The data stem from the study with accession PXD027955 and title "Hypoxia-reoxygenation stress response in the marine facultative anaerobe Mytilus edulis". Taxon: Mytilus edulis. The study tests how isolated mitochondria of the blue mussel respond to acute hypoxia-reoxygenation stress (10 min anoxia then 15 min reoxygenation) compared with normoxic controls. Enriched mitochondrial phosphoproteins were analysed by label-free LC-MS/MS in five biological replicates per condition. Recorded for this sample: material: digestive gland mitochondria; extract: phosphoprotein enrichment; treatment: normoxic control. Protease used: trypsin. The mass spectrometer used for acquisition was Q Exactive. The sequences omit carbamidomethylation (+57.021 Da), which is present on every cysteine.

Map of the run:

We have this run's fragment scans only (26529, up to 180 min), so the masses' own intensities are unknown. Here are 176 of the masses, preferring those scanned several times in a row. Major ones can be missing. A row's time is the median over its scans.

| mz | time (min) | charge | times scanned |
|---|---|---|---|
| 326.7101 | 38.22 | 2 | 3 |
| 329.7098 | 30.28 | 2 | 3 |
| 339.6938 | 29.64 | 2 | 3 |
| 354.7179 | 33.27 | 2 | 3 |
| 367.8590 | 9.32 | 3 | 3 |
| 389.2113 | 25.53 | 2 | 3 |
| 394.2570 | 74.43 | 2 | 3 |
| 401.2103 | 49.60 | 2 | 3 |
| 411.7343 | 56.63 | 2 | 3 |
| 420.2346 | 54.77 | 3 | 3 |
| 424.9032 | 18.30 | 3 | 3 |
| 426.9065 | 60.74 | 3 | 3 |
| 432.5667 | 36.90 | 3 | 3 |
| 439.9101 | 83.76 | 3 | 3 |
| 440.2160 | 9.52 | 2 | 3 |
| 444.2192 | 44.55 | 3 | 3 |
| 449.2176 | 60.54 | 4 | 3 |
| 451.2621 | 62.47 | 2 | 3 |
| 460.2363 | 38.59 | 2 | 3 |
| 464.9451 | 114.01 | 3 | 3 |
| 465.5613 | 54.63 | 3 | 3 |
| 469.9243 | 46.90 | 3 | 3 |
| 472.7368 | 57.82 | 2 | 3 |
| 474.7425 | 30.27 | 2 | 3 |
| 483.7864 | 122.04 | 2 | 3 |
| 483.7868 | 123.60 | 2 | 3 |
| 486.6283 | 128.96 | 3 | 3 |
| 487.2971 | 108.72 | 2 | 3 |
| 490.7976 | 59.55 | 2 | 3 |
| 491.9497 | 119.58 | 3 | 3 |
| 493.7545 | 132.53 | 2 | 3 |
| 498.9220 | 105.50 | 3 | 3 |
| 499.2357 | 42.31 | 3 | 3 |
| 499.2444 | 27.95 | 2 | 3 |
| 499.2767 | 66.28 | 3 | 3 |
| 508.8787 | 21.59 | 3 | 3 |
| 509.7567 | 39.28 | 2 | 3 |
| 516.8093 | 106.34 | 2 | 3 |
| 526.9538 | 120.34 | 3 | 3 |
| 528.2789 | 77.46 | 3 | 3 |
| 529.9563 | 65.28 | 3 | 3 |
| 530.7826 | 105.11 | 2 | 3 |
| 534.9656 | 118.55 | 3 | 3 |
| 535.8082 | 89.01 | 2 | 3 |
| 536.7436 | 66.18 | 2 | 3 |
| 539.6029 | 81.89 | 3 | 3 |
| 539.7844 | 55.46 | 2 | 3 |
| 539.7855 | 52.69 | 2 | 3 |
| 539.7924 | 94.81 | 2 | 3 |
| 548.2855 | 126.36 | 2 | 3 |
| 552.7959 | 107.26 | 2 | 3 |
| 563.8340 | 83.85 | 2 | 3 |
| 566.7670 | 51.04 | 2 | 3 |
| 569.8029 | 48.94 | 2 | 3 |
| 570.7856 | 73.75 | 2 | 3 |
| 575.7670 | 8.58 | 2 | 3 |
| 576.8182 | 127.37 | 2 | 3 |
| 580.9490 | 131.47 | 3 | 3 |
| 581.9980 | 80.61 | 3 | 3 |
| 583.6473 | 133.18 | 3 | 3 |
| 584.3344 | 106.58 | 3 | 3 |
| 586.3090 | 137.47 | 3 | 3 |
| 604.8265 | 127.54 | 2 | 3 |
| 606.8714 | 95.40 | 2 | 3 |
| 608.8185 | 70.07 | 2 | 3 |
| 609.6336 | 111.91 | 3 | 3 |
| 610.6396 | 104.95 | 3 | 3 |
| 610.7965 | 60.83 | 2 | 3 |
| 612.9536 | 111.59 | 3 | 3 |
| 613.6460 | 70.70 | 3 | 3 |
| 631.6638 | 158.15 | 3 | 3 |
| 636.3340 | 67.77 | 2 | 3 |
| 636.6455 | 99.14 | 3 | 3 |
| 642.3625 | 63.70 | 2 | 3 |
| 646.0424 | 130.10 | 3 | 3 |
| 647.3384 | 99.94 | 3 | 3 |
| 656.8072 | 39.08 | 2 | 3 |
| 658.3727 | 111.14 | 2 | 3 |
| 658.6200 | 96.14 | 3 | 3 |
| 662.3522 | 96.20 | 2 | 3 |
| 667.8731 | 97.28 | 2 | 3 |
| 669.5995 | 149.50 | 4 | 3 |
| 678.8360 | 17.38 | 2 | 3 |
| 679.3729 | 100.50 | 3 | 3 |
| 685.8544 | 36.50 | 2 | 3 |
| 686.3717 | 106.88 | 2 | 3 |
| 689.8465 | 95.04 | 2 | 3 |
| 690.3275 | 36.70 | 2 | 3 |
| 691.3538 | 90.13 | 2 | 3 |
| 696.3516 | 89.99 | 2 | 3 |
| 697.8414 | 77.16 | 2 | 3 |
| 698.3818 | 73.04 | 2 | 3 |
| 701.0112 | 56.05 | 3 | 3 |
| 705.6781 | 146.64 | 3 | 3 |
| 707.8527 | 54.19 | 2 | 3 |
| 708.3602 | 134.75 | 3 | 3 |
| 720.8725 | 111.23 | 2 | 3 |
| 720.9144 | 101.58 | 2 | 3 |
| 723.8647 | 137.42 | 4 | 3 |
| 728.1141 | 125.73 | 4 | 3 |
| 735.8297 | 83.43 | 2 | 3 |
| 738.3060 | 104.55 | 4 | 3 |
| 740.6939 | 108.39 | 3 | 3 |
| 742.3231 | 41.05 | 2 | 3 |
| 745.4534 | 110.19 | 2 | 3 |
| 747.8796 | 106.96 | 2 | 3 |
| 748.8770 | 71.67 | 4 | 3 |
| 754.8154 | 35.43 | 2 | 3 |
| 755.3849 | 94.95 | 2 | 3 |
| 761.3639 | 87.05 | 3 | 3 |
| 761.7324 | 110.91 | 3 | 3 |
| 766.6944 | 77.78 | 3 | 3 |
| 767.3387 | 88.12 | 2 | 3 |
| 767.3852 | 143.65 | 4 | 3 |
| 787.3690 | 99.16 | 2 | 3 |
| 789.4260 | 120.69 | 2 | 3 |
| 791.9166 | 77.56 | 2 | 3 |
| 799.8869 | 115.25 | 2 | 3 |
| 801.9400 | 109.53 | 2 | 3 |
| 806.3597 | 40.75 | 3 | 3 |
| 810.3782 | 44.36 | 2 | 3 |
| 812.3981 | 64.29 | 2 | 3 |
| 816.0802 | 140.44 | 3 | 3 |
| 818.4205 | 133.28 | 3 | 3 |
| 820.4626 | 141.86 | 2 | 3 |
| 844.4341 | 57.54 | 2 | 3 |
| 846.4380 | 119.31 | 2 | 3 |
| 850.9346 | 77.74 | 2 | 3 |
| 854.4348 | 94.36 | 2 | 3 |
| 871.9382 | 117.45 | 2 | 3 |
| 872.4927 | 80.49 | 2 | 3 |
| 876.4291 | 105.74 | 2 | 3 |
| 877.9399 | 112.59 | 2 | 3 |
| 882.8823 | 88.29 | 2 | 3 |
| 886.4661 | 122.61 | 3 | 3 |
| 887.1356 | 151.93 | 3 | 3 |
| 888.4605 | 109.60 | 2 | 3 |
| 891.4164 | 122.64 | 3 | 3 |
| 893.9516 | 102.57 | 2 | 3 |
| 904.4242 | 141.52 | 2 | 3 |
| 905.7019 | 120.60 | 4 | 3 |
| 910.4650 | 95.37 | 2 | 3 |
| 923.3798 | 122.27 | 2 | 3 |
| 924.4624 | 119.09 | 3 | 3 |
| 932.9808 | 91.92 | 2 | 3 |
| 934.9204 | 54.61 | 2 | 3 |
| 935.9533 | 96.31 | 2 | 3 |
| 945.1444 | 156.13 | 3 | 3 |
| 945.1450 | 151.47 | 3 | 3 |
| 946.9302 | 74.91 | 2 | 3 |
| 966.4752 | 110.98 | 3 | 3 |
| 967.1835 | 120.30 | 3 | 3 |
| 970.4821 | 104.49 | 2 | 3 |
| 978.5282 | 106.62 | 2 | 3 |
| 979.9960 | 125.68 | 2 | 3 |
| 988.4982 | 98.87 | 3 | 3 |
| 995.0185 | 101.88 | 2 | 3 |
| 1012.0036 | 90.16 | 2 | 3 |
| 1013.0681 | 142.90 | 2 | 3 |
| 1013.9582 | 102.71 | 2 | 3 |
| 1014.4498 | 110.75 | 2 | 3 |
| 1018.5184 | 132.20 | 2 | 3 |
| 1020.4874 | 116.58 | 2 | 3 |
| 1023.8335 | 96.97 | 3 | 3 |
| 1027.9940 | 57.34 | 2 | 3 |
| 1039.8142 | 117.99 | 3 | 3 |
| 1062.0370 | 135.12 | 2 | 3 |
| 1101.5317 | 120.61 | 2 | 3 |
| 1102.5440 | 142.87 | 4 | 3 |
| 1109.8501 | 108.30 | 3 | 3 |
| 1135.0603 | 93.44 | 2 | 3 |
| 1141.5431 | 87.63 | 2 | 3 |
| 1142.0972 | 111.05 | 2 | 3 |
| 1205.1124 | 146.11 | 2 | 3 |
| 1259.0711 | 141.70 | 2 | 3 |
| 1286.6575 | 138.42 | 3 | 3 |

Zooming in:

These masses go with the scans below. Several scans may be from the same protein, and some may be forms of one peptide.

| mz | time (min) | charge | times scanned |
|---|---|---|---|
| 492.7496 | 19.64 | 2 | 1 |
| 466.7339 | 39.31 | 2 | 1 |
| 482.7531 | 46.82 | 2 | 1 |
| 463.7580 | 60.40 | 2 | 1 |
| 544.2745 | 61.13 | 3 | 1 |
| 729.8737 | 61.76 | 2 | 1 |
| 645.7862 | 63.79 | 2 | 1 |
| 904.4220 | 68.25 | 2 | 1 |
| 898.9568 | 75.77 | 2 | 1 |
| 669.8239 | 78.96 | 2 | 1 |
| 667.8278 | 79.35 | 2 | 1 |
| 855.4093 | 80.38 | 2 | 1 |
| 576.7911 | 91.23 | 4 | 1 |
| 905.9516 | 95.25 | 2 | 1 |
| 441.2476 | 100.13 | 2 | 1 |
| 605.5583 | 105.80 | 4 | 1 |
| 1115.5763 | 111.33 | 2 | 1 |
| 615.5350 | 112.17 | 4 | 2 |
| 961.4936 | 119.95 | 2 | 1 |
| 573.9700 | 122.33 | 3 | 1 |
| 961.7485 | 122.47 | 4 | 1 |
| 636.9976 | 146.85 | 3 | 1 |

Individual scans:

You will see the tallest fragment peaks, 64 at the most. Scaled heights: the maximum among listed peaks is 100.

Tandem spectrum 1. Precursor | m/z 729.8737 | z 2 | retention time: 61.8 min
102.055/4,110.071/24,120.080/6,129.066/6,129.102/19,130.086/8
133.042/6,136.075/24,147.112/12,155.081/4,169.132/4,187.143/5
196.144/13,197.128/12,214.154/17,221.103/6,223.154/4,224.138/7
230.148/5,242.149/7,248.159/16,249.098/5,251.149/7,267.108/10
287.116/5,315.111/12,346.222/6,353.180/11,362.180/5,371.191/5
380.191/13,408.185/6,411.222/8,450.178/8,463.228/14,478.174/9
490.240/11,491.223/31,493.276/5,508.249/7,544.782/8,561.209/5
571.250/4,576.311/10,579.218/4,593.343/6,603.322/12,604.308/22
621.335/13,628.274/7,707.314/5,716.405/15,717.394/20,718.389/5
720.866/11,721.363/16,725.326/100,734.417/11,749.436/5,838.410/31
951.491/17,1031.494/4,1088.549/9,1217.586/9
Candidate sequences:
1. QIEHLLPGCYTK (0.99)
Source protein: SLC30A5_7 (MEDL_24828, A0A8S3RVP8)
Peak annotations:
- 725.326: y6
- 838.410: y7
- 491.223: b4-17
- 110.071: imm H
- 136.075: imm Y
- 604.308: b5-17
- 717.394: b6-17
- 129.102: y1-18
- 214.154: a2
- 951.491: y8
- 248.159: y2
- 721.363: parent-17^2+
- 716.405: b6-18
- 380.191: int. IEH
- 621.335: b5
- 315.111: int. PGC
- 147.112: y1
- 603.322: b5-18
- 490.240: b4-18
- 734.417: b6
- 353.180: b3-18
- 720.866: parent-18^2+
- 267.108: int. EH
- 1088.549: y9
- 1217.586: y10
- 478.174: int. PGCY
- 130.086: y1-17
- 411.222: y3
- 544.782: y9^2+
- 508.249: b4
- 242.149: b2
- 628.274: y5
- 251.149: int. HL
- 224.138: b2-18
- 133.042: imm C(cam)
- 707.314: y6-18
- 249.098: int. EH-18
- 371.191: b3
- 230.148: y2-18
- 362.180: int. IEH-18
- 493.276: int. IEHL
- 571.250: y4
- 1031.494: b9-17
- 223.154: int. HL-28
- 102.055: imm E
- 579.218: int. PGCYT
- 155.081: int. PG

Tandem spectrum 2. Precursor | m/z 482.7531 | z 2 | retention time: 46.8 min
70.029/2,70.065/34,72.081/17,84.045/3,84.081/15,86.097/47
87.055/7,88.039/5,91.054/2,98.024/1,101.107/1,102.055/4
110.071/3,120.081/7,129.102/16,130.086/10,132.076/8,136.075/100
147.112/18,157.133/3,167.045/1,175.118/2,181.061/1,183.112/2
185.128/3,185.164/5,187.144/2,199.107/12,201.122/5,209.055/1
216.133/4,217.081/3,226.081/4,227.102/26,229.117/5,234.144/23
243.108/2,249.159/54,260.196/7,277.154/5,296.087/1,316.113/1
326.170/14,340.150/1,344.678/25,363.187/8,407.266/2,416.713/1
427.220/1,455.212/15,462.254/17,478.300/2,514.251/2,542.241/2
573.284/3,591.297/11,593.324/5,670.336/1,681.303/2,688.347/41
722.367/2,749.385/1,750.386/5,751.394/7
Candidate sequences:
1. YLPEVESK (0.99)
Source protein: E4.2.1.2A (MEDL_34923, A0A8S3SXM3)
Peak annotations:
- 136.075: imm Y
- 249.159: a2
- 86.097: imm L/I
- 688.347: y6
- 70.065: imm P
- 227.102: int. PE
- 344.678: y6^2+
- 234.144: y2
- 147.112: y1
- 462.254: y4
- 72.081: imm V
- 129.102: y1-18
- 84.081: imm K-17
- 455.212: int. PEVE
- 326.170: int. PEV
- 199.107: int. PE-28
- 591.297: y5
- 130.086: y1-17
- 363.187: y3
- 277.154: b2
- 201.122: int. EV-28
- 229.117: int. EV
- 216.133: y2-18
- 102.055: imm E
- 573.284: y5-18
- 84.045: imm E-18
- 217.081: int. ES
- 542.241: int. PEVES
- 670.336: y6-18
- 101.107: imm K

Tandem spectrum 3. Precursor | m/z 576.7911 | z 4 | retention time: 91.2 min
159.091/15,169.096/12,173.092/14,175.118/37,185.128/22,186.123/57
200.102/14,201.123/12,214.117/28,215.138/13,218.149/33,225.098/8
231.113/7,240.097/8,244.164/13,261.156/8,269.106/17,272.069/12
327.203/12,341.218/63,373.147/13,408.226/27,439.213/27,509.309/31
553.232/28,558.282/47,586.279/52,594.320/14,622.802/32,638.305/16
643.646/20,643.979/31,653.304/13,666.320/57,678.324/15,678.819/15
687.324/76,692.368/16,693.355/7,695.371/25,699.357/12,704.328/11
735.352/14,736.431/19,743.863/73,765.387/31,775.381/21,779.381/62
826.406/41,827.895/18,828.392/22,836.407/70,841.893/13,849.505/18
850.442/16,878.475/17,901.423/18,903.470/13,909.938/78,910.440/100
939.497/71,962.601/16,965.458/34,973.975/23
Candidate sequences: unknown

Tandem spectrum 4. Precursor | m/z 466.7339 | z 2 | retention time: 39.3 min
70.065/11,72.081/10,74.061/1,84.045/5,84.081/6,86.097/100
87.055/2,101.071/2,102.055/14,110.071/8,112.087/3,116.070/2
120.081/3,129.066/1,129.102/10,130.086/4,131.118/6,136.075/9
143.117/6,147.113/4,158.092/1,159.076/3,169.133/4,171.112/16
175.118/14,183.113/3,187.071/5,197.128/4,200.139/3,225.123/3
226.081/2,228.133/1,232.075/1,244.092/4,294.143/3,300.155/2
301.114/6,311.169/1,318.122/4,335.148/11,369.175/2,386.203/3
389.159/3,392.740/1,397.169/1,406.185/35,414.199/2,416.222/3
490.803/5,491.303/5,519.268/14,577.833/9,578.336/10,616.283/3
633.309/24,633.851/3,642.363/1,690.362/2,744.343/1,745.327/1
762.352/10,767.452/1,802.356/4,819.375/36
Candidate sequences:
1. LGENIACR (0.99)
Source protein: Golgi-associated plant pathogenesis-related protein 1 (MEDL_50314, A0A8S3U2W1)
Peak annotations:
- 86.097: imm L/I
- 819.375: y7
- 406.185: y3
- 633.309: y5
- 171.112: b2
- 102.055: imm E
- 519.268: y4
- 175.118: y1
- 335.148: y2
- 762.352: y6
- 143.117: a2
- 301.114: int. GEN
- 84.045: imm E-18
- 187.071: int. GE
- 318.122: y2-17
- 244.092: int. EN
- 802.356: y7-17
- 112.087: imm R-17
- 200.139: int. NI-28
- 389.159: y3-17
- 616.283: y5-17
- 386.203: a4
- 159.076: int. GE-28
- 300.155: b3
- 226.081: int. EN-18
- 87.055: imm N
- 414.199: b4
- 744.343: y6-18
- 397.169: b4-17
- 158.092: y1-17
- 745.327: y6-17
- 232.075: int. AC
- 228.133: int. NI

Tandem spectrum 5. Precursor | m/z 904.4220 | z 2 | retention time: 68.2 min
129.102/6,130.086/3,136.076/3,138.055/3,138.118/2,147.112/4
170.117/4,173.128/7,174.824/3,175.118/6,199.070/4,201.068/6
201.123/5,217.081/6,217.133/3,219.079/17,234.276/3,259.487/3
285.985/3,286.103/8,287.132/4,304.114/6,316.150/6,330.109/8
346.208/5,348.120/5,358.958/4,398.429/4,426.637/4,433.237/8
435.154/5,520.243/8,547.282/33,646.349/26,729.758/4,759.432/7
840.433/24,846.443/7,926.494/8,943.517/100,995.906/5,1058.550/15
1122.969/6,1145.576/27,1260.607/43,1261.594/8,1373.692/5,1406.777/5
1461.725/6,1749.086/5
Candidate sequences:
1. MSESLDSDPSLVNSQAK (0.99)
Source protein: RAB3C (MEDL_24822, A0A8S3S1M6)
Peak annotations:
- 943.517: y9
- 1260.607: y12
- 547.282: y5
- 1145.576: y11
- 646.349: y6
- 219.079: b2
- 1058.550: y10
- 330.109: b3-18
- 286.103: int. SES-18
- 433.237: y4
- 926.494: y9-17
- 759.432: y7
- 217.081: int. SE
- 201.068: b2-18
- 129.102: y1-18
- 304.114: int. SES
- 316.150: int. SLD
- 1373.692: y13
- 435.154: b4
- 348.120: b3
- 346.208: y3
- 201.123: y2-17
- 287.132: int. SQA
- 199.070: int. SE-18
- 147.112: y1
- 130.086: y1-17

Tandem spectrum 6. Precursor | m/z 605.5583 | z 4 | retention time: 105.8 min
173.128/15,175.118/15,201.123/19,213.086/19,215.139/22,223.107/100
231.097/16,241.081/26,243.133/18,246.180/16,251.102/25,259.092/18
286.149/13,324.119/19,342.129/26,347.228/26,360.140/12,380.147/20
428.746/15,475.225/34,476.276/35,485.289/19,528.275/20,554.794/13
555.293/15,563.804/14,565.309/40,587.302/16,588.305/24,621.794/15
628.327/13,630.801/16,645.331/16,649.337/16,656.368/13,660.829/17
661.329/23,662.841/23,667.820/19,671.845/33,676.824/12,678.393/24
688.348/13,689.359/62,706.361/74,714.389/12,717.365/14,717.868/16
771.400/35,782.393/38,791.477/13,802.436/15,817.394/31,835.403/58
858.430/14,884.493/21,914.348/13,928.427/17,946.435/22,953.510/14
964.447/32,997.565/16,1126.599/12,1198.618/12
Candidate sequences:
1. LREEKDLLEESLEETEETVK (0.99)
Source protein: Uncharacterized protein (MEDL_59639, A0A8S3V066)
Peak annotations:
- 706.361: y6
- 835.403: y7
- 771.400: b6
- 476.276: y4
- 671.845: b11^2+
- 964.447: y8
- 817.394: y7-18
- 342.129: int. EET-18
- 347.228: y3
- 662.841: b11-18^2+
- 946.435: y8-18
- 884.493: b7
- 528.275: b4
- 997.565: b8
- 587.302: y5-18
- 246.180: y2
- 555.293: b9-17^2+
- 563.804: b9^2+
- 554.794: b9-18^2+
- 656.368: b5
- 628.327: b10^2+
- 688.348: y6-18
- 360.140: int. EET
- 1126.599: b9

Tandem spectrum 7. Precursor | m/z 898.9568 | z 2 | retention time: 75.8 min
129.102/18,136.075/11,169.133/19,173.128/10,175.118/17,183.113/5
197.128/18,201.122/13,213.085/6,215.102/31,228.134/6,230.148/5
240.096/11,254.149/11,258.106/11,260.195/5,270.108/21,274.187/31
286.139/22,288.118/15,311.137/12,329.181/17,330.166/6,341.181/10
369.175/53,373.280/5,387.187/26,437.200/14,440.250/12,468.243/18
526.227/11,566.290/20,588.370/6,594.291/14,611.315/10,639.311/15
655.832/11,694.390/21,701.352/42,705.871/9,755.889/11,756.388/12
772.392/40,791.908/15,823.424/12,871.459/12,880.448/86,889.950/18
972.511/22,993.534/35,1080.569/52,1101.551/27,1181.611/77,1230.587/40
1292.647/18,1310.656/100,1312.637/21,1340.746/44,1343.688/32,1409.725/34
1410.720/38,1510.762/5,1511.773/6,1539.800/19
Candidate sequences:
1. QEPVIEETVAPVESNR (0.99)
Source protein: FERM domain-containing protein 5,FERM domain-containing protein 3 (MEDL_68845, A0A8S3VIJ2)
Peak annotations:
- 701.352: y6
- 1230.587: y11
- 772.392: y7
- 1343.688: y12
- 1101.551: y10
- 972.511: y9
- 1539.800: y14
- 889.950: parent-18^2+
- 175.118: y1
- 437.200: b4-17
- 871.459: y8
- 258.106: b2
- 240.096: b2-18
- 330.166: int. ETV
Probable second peptide in the scan: VDATVETSLGEKYEVR (2+, m/z 898.45): b2 215.102, y2 274.187, b3 286.139, b4 387.187, y4 566.290, y5 694.390, y6 823.424, y7 880.448, y8 993.534, y9 1080.569, y10 1181.611, y11 1310.656, y12 1409.725, y13 1510.762

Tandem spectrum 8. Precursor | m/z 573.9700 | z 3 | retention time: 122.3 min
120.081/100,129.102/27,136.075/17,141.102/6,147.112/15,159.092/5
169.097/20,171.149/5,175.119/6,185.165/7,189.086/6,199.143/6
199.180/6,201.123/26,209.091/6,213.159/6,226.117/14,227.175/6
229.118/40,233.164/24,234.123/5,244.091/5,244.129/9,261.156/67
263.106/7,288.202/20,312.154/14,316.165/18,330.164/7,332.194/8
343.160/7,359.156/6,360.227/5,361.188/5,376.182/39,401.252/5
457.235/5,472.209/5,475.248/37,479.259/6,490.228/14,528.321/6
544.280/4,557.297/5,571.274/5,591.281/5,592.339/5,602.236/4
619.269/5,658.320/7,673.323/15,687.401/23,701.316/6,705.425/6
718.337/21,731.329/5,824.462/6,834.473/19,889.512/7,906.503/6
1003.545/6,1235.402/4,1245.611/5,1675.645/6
Candidate sequences:
1. VEVENFPAFIVVDNK (0.99)
Source protein: E4.2.1.2A (MEDL_34923, A0A8S3SXM3)
Peak annotations:
- 120.081: imm F
- 261.156: y2
- 229.118: b2
- 376.182: y3
- 475.248: y4
- 129.102: y1-18
- 201.123: a2
- 687.401: y6
- 718.337: b6
- 169.097: int. PA
- 834.473: y7
- 316.165: int. FPA
- 147.112: y1
- 490.228: int. VENF
- 244.129: y2-17
- 332.194: int. AFI
- 343.160: int. VEN
- 185.165: int. IV-28
- 199.143: int. VV
- 701.316: b6-17
- 359.156: y3-17
- 141.102: int. PA-28
- 213.159: int. IV
- 571.274: b5
- 457.235: b4
- 557.297: y5-17
- 171.149: int. VV-28
- 244.091: int. EN
- 360.227: int. FIV

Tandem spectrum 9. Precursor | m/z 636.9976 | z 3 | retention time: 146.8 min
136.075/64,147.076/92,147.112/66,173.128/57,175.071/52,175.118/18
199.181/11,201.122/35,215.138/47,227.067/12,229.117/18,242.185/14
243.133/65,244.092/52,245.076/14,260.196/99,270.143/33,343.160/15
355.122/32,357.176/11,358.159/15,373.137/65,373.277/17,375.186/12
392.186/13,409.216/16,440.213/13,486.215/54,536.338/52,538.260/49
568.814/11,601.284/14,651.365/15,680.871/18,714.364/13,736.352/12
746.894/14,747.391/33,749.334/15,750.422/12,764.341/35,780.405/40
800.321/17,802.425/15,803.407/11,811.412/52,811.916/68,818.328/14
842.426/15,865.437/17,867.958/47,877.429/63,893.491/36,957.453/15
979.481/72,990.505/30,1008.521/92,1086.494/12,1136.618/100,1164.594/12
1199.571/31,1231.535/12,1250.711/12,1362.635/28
Candidate sequences:
1. SSLEDQIKDLEDYIIK (0.99)
Source protein: FERM domain-containing protein 5,FERM domain-containing protein 3 (MEDL_68845, A0A8S3VIJ2)
Peak annotations:
- 1136.618: y9
- 260.196: y2
- 147.076: a2
- 1008.521: y8
- 811.916: y13^2+ M+1
- 147.112: y1
- 243.133: int. LE
- 373.137: int. EDQ
- 136.075: imm Y
- 173.128: int. SL-28
- 486.215: int. LEDQ
- 244.092: int. DQ
- 536.338: y4
- 811.412: y13^2+
- 175.071: b2
- 867.958: y14^2+
- 215.138: int. LE-28
- 780.405: y6
- 893.491: y7
- 201.122: int. SL
- 270.143: b3-18
- 355.122: int. EDQ-18
- 990.505: y8-18
- 680.871: y11-17^2+
- 229.117: int. DL
- 373.277: y3
- 358.159: int. LED
- 651.365: y5
- 802.425: y13-18^2+
- 746.894: y12^2+
- 242.185: y2-18
- 245.076: int. ED
- 227.067: int. ED-18
- 568.814: y9^2+
- 357.176: int. DQI

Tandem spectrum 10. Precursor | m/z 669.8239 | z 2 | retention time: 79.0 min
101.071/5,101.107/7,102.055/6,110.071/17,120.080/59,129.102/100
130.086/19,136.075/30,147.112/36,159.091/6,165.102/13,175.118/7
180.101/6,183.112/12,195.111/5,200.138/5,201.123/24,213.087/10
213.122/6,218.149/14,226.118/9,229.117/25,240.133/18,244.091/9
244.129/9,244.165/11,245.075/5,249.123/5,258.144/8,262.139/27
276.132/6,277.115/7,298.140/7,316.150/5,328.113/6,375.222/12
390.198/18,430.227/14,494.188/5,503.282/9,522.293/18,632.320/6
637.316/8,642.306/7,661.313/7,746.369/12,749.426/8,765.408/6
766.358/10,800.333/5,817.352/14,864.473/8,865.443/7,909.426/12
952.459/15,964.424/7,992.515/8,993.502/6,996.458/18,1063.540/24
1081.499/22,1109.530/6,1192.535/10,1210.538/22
Candidate sequences:
1. KEESVEDFVEK (0.75)
Peak annotations:
- 129.102: y1-18
- 120.080: imm F
- 147.112: y1
- 1081.499: y9
- 1210.538: y10
- 130.086: y1-17
- 240.133: b2-18
- 522.293: y4
- 952.459: y8
- 817.352: b7
- 375.222: y3
- 766.358: y6
- 1192.535: b10
- 258.144: b2
- 637.316: y5
- 964.424: b8
- 298.140: int. ESV-18
- 661.313: parent-17^2+
- 101.107: a1
- 102.055: imm E
- 316.150: int. ESV
- 800.333: b7-17

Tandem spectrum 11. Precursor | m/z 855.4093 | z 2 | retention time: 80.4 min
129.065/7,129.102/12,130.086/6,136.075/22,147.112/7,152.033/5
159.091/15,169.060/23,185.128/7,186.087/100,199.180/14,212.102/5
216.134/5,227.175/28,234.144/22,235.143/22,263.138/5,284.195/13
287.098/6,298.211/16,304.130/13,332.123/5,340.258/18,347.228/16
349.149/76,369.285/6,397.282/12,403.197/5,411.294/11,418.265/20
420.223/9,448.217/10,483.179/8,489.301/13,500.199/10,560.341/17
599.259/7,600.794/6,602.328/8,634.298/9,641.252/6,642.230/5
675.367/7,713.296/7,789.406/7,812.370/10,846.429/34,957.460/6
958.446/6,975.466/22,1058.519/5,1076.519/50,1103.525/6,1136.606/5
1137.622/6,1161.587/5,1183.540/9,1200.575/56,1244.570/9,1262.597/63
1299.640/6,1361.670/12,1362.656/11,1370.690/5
Candidate sequences:
1. GQYVWTEGNDAAALSK (0.99)
Source protein: E4.2.1.2A (MEDL_34923, A0A8S3SXM3)
Peak annotations:
- 186.087: b2
- 349.149: b3
- 1262.597: y12
- 1076.519: y11
- 846.429: y9
- 169.060: b2-17
- 136.075: imm Y
- 234.144: y2
- 235.143: int. YV-28
- 975.466: y10
- 418.265: y4
- 560.341: y6
- 347.228: y3
- 159.091: imm W
- 489.301: y5
- 1361.670: y13
- 129.102: y1-18
- 448.217: b4
- 634.298: b5
- 420.223: a4
- 789.406: y8
- 675.367: y7
- 147.112: y1
- 185.128: int. AL
- 287.098: int. GND
- 130.086: y1-17
- 957.460: y10-18
- 958.446: y10-17
- 216.134: y2-18
- 332.123: b3-17
- 263.138: int. YV
Probable second peptide in the scan: ILLAVPNCQVNVQNK (2+, m/z 855.47): b2 227.175, b3 340.258, b4 411.294, y9 1103.525, y10 1200.575, y11 1299.640

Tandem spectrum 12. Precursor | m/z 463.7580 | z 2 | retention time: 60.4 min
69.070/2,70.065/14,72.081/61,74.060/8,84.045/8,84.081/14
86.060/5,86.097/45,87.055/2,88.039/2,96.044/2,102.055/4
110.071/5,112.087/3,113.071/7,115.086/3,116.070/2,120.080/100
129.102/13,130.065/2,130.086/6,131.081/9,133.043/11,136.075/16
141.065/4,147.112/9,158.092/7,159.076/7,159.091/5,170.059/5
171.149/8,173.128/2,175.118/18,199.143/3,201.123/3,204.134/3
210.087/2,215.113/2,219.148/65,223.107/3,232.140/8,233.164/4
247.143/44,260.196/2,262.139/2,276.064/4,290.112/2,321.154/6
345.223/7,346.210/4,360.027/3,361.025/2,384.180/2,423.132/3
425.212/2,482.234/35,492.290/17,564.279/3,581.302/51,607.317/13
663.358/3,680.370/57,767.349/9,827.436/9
Candidate sequences:
1. VFVVGSYR (0.99)
Source protein: Golgi-associated plant pathogenesis-related protein 1 (MEDL_50314, A0A8S3U2W1)
Peak annotations:
- 120.080: imm F
- 219.148: a2
- 72.081: imm V
- 680.370: y6
- 581.302: y5
- 247.143: b2
- 482.234: y4
- 175.118: y1
- 136.075: imm Y
- 827.436: y7
- 171.149: int. VV-28
- 158.092: y1-17
- 321.154: y2-17
- 346.210: b3
- 199.143: int. VV
- 564.279: y5-17
- 112.087: imm R-17
- 425.212: y3

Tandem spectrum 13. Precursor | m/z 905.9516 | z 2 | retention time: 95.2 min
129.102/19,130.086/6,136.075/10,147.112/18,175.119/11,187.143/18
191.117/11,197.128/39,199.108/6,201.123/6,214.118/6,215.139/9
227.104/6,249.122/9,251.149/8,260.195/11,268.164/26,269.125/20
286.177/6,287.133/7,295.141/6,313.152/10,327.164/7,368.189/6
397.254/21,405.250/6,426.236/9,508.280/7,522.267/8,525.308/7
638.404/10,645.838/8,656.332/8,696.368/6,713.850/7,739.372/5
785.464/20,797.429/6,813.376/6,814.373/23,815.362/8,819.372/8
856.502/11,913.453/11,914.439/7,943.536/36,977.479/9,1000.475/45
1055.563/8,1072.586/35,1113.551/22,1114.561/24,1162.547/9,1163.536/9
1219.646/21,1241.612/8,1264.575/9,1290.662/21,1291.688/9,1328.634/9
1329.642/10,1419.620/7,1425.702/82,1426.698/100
Candidate sequences:
1. VGGATPSQLSVYEEFAR (0.99)
Source protein: CNOT1 (MEDL_44044, A0A8S3TC05)
Peak annotations:
- 1426.698: y12 M+1
- 1425.702: y12
- 1000.475: y8
- 1114.561: y9 M+1
- 814.373: y6
- 1113.551: y9
- 129.102: a2
- 175.119: y1
- 913.453: y7
- 313.152: int. PSQ
- 136.075: imm Y
- 1329.642: y11 M+1
- 426.236: int. PSQL
- 1328.634: y11
- 522.267: y4
- 1241.612: y10
- 287.133: int. GGAT
- 327.164: int. GATP
- 214.118: b3
- 295.141: int. PSQ-18
- 368.189: b5-18

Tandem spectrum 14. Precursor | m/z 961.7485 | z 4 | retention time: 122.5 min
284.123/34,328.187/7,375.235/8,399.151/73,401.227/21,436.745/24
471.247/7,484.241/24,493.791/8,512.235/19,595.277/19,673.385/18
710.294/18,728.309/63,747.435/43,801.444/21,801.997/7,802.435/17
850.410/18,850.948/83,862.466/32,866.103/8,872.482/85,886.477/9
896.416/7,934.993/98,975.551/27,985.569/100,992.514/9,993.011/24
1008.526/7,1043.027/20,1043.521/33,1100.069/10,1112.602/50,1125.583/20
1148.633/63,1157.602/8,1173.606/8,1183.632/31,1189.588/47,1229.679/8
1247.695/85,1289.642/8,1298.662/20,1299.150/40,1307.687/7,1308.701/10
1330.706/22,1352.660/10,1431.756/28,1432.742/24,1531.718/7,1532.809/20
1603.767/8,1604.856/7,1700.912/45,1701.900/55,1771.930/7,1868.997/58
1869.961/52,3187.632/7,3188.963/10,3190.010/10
Candidate sequences: none found
A peptide near this m/z would explain some peaks: KGSITSVQAIYVPADDLTDPAPATTFAHLDATTVLSR (4+, m/z 961.50): y3 375.235, b7 673.385, y7 747.435, b8 801.444, y8 862.466, b9 872.482, y9 975.551, b10 985.569, y10 1112.602, b11 1148.633, b12 1247.695, y12 1330.706, y13 1431.756, y14 1532.809, y17 1771.930, y18 1868.997

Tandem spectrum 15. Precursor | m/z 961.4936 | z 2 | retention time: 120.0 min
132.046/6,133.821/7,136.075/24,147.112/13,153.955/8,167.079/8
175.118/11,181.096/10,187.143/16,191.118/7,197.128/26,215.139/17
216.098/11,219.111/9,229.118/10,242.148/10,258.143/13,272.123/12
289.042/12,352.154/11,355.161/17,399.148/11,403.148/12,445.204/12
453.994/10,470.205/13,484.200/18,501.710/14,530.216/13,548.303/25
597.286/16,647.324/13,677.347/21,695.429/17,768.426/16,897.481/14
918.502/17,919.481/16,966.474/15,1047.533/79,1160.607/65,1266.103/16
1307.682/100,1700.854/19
Candidate sequences:
1. ITEDGVFLEQLETNVSK (0.99)
Source protein: E4.2.1.2A (MEDL_34923, A0A8S3SXM3)
Peak annotations:
- 1307.682: y11
- 1047.533: y9
- 1160.607: y10
- 197.128: b2-18
- 548.303: y5
- 677.347: y6
- 215.139: b2
- 918.502: y8
- 187.143: a2
- 597.286: b6-18
- 147.112: y1
- 403.148: int. TEDG
- 272.123: int. DGV
- 216.098: int. TN
- 242.148: int. QL

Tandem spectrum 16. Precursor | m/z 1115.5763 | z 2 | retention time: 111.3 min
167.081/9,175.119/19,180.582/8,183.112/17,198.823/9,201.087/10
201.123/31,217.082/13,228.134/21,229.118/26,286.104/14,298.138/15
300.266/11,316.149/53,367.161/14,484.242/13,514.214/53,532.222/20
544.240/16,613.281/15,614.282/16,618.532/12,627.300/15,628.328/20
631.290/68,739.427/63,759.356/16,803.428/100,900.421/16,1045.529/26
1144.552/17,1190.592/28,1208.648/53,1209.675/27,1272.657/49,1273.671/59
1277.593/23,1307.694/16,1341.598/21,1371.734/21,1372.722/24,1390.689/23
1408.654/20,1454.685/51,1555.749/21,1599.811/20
Candidate sequences:
1. DLSSEVVQVNLNQPM(ox)AEVLK with an M+1 precursor (0.85)
Source protein: E4.2.1.2A (MEDL_34923, A0A8S3SXM3)
Peak annotations:
- 803.428: y7
- 631.290: b6
- 739.427: y7-64
- 1273.671: y11 M+1
- 316.149: b3
- 514.214: b5-18
- 1272.657: y11
- 201.123: a2
- 229.118: b2
- 1045.529: y9
- 1371.734: y12
- 228.134: int. VQ
- 532.222: b5
- 544.240: int. PM(ox)AEV
- 614.282: b6-18 M+1
- 613.281: b6-18
- 298.138: b3-18
- 217.082: int. SE
- 201.087: int. AE

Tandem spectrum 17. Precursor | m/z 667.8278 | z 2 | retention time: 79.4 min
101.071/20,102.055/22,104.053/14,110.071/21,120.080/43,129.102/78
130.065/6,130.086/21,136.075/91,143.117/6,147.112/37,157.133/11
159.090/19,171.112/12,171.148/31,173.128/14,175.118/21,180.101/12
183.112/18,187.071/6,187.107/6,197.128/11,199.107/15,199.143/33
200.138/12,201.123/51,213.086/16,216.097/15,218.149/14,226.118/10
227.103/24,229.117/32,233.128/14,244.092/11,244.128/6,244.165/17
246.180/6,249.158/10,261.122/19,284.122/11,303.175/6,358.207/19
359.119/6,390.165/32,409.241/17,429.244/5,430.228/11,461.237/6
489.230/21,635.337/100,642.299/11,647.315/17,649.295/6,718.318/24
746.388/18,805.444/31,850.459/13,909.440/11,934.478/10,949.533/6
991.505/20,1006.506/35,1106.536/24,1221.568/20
Candidate sequences:
1. IDN(deam)GEGLPEYVK (0.99)
Source protein: E4.2.1.2A (MEDL_34923, A0A8S3SXM3)
Peak annotations:
- 635.337: y5
- 136.075: imm Y
- 129.102: y1-18
- 201.123: a2
- 147.112: y1
- 229.117: b2
- 390.165: int. PEY
- 805.444: y7
- 1106.536: y10
- 102.055: imm E
- 489.230: int. PEYV
- 130.086: y1-17
- 991.505: y9
- 1221.568: y11
- 409.241: y3
- 244.092: int. GEG
- 934.478: y8
- 246.180: y2
- 359.119: int. N(deam)GEG

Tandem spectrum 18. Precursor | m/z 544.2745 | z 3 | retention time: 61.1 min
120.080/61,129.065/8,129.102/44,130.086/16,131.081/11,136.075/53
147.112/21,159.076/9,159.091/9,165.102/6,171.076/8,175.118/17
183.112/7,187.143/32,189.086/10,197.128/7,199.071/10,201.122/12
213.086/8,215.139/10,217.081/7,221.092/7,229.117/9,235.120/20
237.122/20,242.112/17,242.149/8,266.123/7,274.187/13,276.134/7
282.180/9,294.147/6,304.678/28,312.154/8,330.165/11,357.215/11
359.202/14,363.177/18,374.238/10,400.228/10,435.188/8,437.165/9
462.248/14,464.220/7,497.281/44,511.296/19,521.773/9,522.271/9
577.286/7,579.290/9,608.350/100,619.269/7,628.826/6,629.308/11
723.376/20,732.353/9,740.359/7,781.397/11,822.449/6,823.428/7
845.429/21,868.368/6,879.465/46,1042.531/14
Candidate sequences:
1. ASTLDTYGVDPHQVK (0.99)
Source protein: FERM domain-containing protein 5,FERM domain-containing protein 3 (MEDL_68845, A0A8S3VIJ2)
Peak annotations:
- 608.350: y5
- 136.075: imm Y
- 879.465: y8
- 129.102: y1-18
- 304.678: y5^2+
- 147.112: y1
- 723.376: y6
- 511.296: y4
- 363.177: int. PHQ
- 242.112: b3-18
- 130.086: y1-17
- 1042.531: y9
- 131.081: a2
- 330.165: int. TLD
- 357.215: y3-17
- 374.238: y3
- 437.165: int. DTYG
- 159.076: b2
- 522.271: y9^2+ M+1
- 521.773: y9^2+
- 312.154: int. VDP
- 435.188: int. YGVD
- 822.449: y7

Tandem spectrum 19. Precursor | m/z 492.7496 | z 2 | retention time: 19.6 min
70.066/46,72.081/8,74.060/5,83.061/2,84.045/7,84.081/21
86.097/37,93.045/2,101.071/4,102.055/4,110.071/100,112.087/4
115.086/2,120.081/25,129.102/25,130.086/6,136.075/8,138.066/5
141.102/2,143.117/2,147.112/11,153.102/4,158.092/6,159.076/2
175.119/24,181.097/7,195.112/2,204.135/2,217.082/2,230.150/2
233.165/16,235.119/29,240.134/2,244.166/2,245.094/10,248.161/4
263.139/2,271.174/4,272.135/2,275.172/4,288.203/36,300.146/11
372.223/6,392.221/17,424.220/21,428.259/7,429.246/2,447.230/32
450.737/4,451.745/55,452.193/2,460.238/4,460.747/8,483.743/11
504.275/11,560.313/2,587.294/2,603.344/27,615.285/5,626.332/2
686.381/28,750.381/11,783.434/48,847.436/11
Candidate sequences:
1. HPM(ox)VSELR (0.99)
Source protein: FERM domain-containing protein 5,FERM domain-containing protein 3 (MEDL_68845, A0A8S3VIJ2)
Peak annotations:
- 110.071: imm H
- 783.434: y7-64
- 70.066: imm P
- 86.097: imm L/I
- 288.203: y2
- 235.119: b2
- 686.381: y6-64
- 603.344: y5
- 175.119: y1
- 424.220: y7^2+
- 392.221: y7-64^2+
- 504.275: y4
- 847.436: y7
- 483.743: parent-18^2+
- 750.381: y6
- 245.094: int. PM(ox)
- 460.747: parent-64^2+
- 72.081: imm V
- 84.045: imm E-18
- 158.092: y1-17
- 102.055: imm E
- 271.174: y2-17
- 112.087: imm R-17
- 217.082: int. SE

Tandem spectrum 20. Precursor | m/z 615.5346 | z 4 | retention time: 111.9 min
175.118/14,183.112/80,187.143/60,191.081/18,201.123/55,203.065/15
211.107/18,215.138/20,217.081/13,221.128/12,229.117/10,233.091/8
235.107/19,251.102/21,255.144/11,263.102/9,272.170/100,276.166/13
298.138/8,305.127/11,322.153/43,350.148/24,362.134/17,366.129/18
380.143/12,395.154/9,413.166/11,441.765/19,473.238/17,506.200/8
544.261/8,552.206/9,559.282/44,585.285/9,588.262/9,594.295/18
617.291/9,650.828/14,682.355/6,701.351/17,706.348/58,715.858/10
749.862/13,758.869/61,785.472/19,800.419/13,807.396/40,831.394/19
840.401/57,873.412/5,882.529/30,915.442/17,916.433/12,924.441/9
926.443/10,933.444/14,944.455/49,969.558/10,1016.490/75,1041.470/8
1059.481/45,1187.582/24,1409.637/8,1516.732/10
Candidate sequences:
1. EVSDYWYSEIKDHTFGTEPR (0.99)
Source protein: Golgi-associated plant pathogenesis-related protein 1 (MEDL_50314, A0A8S3U2W1)
Peak annotations:
- 272.170: y2
- 758.869: y13^2+
- 706.348: y6
- 840.401: y14^2+
- 201.123: a2
- 944.455: y8
- 1059.481: y9
- 559.282: y5
- 322.153: int. YW-28
- 807.396: y7
- 1187.582: y10
- 350.148: int. YW
- 251.102: int. YS
- 831.394: y14-18^2+
- 211.107: b2-18
- 594.295: y10^2+
- 366.129: int. SDY
- 362.134: int. YSE-18
- 203.065: int. SD
- 175.118: y1
- 933.444: y15^2+
- 650.828: y11^2+
- 217.081: int. SE
- 749.862: y13-18^2+
- 380.143: int. YSE
- 255.144: y2-17
- 413.166: b4-18
- 926.443: y8-18
- 229.117: b2
- 1516.732: y13
- 585.285: y10-18^2+
- 552.206: int. SDYW
- 924.441: y15-18^2+
- 298.138: b3-18
- 233.091: int. YS-18
- 1041.470: y9-18

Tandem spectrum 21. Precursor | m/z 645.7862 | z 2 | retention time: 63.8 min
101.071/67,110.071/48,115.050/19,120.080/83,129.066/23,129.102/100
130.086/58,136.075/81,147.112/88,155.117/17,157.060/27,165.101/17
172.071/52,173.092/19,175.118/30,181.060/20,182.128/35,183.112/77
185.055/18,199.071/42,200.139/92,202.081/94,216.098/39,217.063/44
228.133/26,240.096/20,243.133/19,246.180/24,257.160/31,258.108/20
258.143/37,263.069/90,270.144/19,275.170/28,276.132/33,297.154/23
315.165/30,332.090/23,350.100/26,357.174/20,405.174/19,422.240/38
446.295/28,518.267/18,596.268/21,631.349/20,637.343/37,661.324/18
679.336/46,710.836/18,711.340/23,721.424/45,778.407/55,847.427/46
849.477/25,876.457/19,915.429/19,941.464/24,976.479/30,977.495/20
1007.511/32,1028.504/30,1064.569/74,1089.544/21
Candidate sequences:
1. M(ox)DSYVEQFQK (0.99)
Source protein: E4.2.1.2A (MEDL_34923, A0A8S3SXM3)
Peak annotations:
- 129.102: y1-18
- 263.069: b2
- 147.112: y1
- 120.080: imm F
- 136.075: imm Y
- 101.071: imm Q
- 130.086: y1-17
- 778.407: y6
- 679.336: y5
- 199.071: b2-64
- 422.240: y3
- 258.143: y2-17
- 257.160: y2-18
- 1028.504: y8
- 275.170: y2
- 350.100: b3
- 941.464: y7
- 332.090: b3-18
- 357.174: int. VEQ
- 405.174: int. EQF
- 661.324: y5-18

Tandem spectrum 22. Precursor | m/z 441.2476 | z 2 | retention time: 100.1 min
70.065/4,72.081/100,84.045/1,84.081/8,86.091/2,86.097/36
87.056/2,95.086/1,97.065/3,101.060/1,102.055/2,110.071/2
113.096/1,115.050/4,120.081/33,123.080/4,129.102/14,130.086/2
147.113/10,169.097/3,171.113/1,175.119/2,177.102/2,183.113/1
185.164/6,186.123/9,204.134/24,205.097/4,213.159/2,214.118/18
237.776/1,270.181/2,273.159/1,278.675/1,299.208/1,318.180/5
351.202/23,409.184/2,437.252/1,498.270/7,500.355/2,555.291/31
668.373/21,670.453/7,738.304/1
Candidate sequences:
1. GGVLGFFGK (0.99)
Source protein: Golgi-associated plant pathogenesis-related protein 1 (MEDL_50314, A0A8S3U2W1)
Peak annotations:
- 72.081: imm V
- 86.097: imm L/I
- 120.081: imm F
- 555.291: y5
- 204.134: y2
- 351.202: y3
- 668.373: y6
- 214.118: b3
- 129.102: y1-18
- 147.113: y1
- 186.123: a3
- 84.081: imm K-17
- 498.270: y4
- 185.164: int. VL-28
- 318.180: int. LGF
- 205.097: int. GF
- 115.050: b2
- 177.102: int. GF-28
- 213.159: int. VL
- 409.184: int. GFFG
- 130.086: y1-17
- 270.181: int. GVL
- 87.056: a2
- 171.113: int. LG

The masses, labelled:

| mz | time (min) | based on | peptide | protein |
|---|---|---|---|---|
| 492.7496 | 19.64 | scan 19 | HPM(ox)VSELR | FERM domain-containing protein 5,FERM domain-containing protein 3 (A0A8S3VIJ2) |
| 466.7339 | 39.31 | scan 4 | LGENIACR | Golgi-associated plant pathogenesis-related protein 1 (A0A8S3U2W1) |
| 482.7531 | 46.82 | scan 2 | YLPEVESK | E4.2.1.2A (A0A8S3SXM3) |
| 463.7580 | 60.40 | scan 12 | VFVVGSYR | Golgi-associated plant pathogenesis-related protein 1 (A0A8S3U2W1) |
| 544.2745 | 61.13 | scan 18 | ASTLDTYGVDPHQVK | FERM domain-containing protein 5,FERM domain-containing protein 3 (A0A8S3VIJ2) |
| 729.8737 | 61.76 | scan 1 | QIEHLLPGCYTK | SLC30A5_7 (A0A8S3RVP8) |
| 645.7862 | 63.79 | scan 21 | M(ox)DSYVEQFQK | E4.2.1.2A (A0A8S3SXM3) |
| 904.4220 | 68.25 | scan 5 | MSESLDSDPSLVNSQAK | RAB3C (A0A8S3S1M6) |
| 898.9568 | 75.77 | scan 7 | QEPVIEETVAPVESNR | FERM domain-containing protein 5,FERM domain-containing protein 3 (A0A8S3VIJ2) |
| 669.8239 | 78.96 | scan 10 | KEESVEDFVEK (uncertain) | - |
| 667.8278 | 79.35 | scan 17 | IDN(deam)GEGLPEYVK | E4.2.1.2A (A0A8S3SXM3) |
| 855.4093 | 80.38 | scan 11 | GQYVWTEGNDAAALSK | E4.2.1.2A (A0A8S3SXM3) |
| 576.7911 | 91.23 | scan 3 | not assigned | - |
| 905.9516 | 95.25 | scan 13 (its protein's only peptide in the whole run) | VGGATPSQLSVYEEFAR | CNOT1 (A0A8S3TC05) (rests on one peptide) |
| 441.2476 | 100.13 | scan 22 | GGVLGFFGK | Golgi-associated plant pathogenesis-related protein 1 (A0A8S3U2W1) |
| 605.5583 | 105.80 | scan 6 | LREEKDLLEESLEETEETVK | Uncharacterized protein (A0A8S3V066) |
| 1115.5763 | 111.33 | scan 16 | DLSSEVVQVNLNQPM(ox)AEVLK with an M+1 precursor | E4.2.1.2A (A0A8S3SXM3) |
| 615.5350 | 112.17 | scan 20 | EVSDYWYSEIKDHTFGTEPR | Golgi-associated plant pathogenesis-related protein 1 (A0A8S3U2W1) |
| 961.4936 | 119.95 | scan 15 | ITEDGVFLEQLETNVSK | E4.2.1.2A (A0A8S3SXM3) |
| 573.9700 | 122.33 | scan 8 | VEVENFPAFIVVDNK | E4.2.1.2A (A0A8S3SXM3) |
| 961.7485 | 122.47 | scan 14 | not assigned | - |
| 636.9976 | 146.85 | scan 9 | SSLEDQIKDLEDYIIK | FERM domain-containing protein 5,FERM domain-containing protein 3 (A0A8S3VIJ2) |

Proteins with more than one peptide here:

- Scans 2, 8, 11, 15, 16, 17 and 21: 7 peptides of E4.2.1.2A (MEDL_34923, A0A8S3SXM3). These scans cover residues 258-273, 468-512, 544-555, 584-593 and 629-643 of its 658 residues.
- Scans 4, 12, 20 and 22: 4 peptides of Golgi-associated plant pathogenesis-related protein 1 (MEDL_50314, A0A8S3U2W1). These scans cover residues 293-301, 383-390, 402-421 and 451-458 of its 476 residues.
- Scans 7, 9, 18 and 19: 4 peptides of FERM domain-containing protein 5,FERM domain-containing protein 3 (MEDL_68845, A0A8S3VIJ2). These scans cover residues 458-472, 779-794, 808-823 and 888-895 of its 919 residues.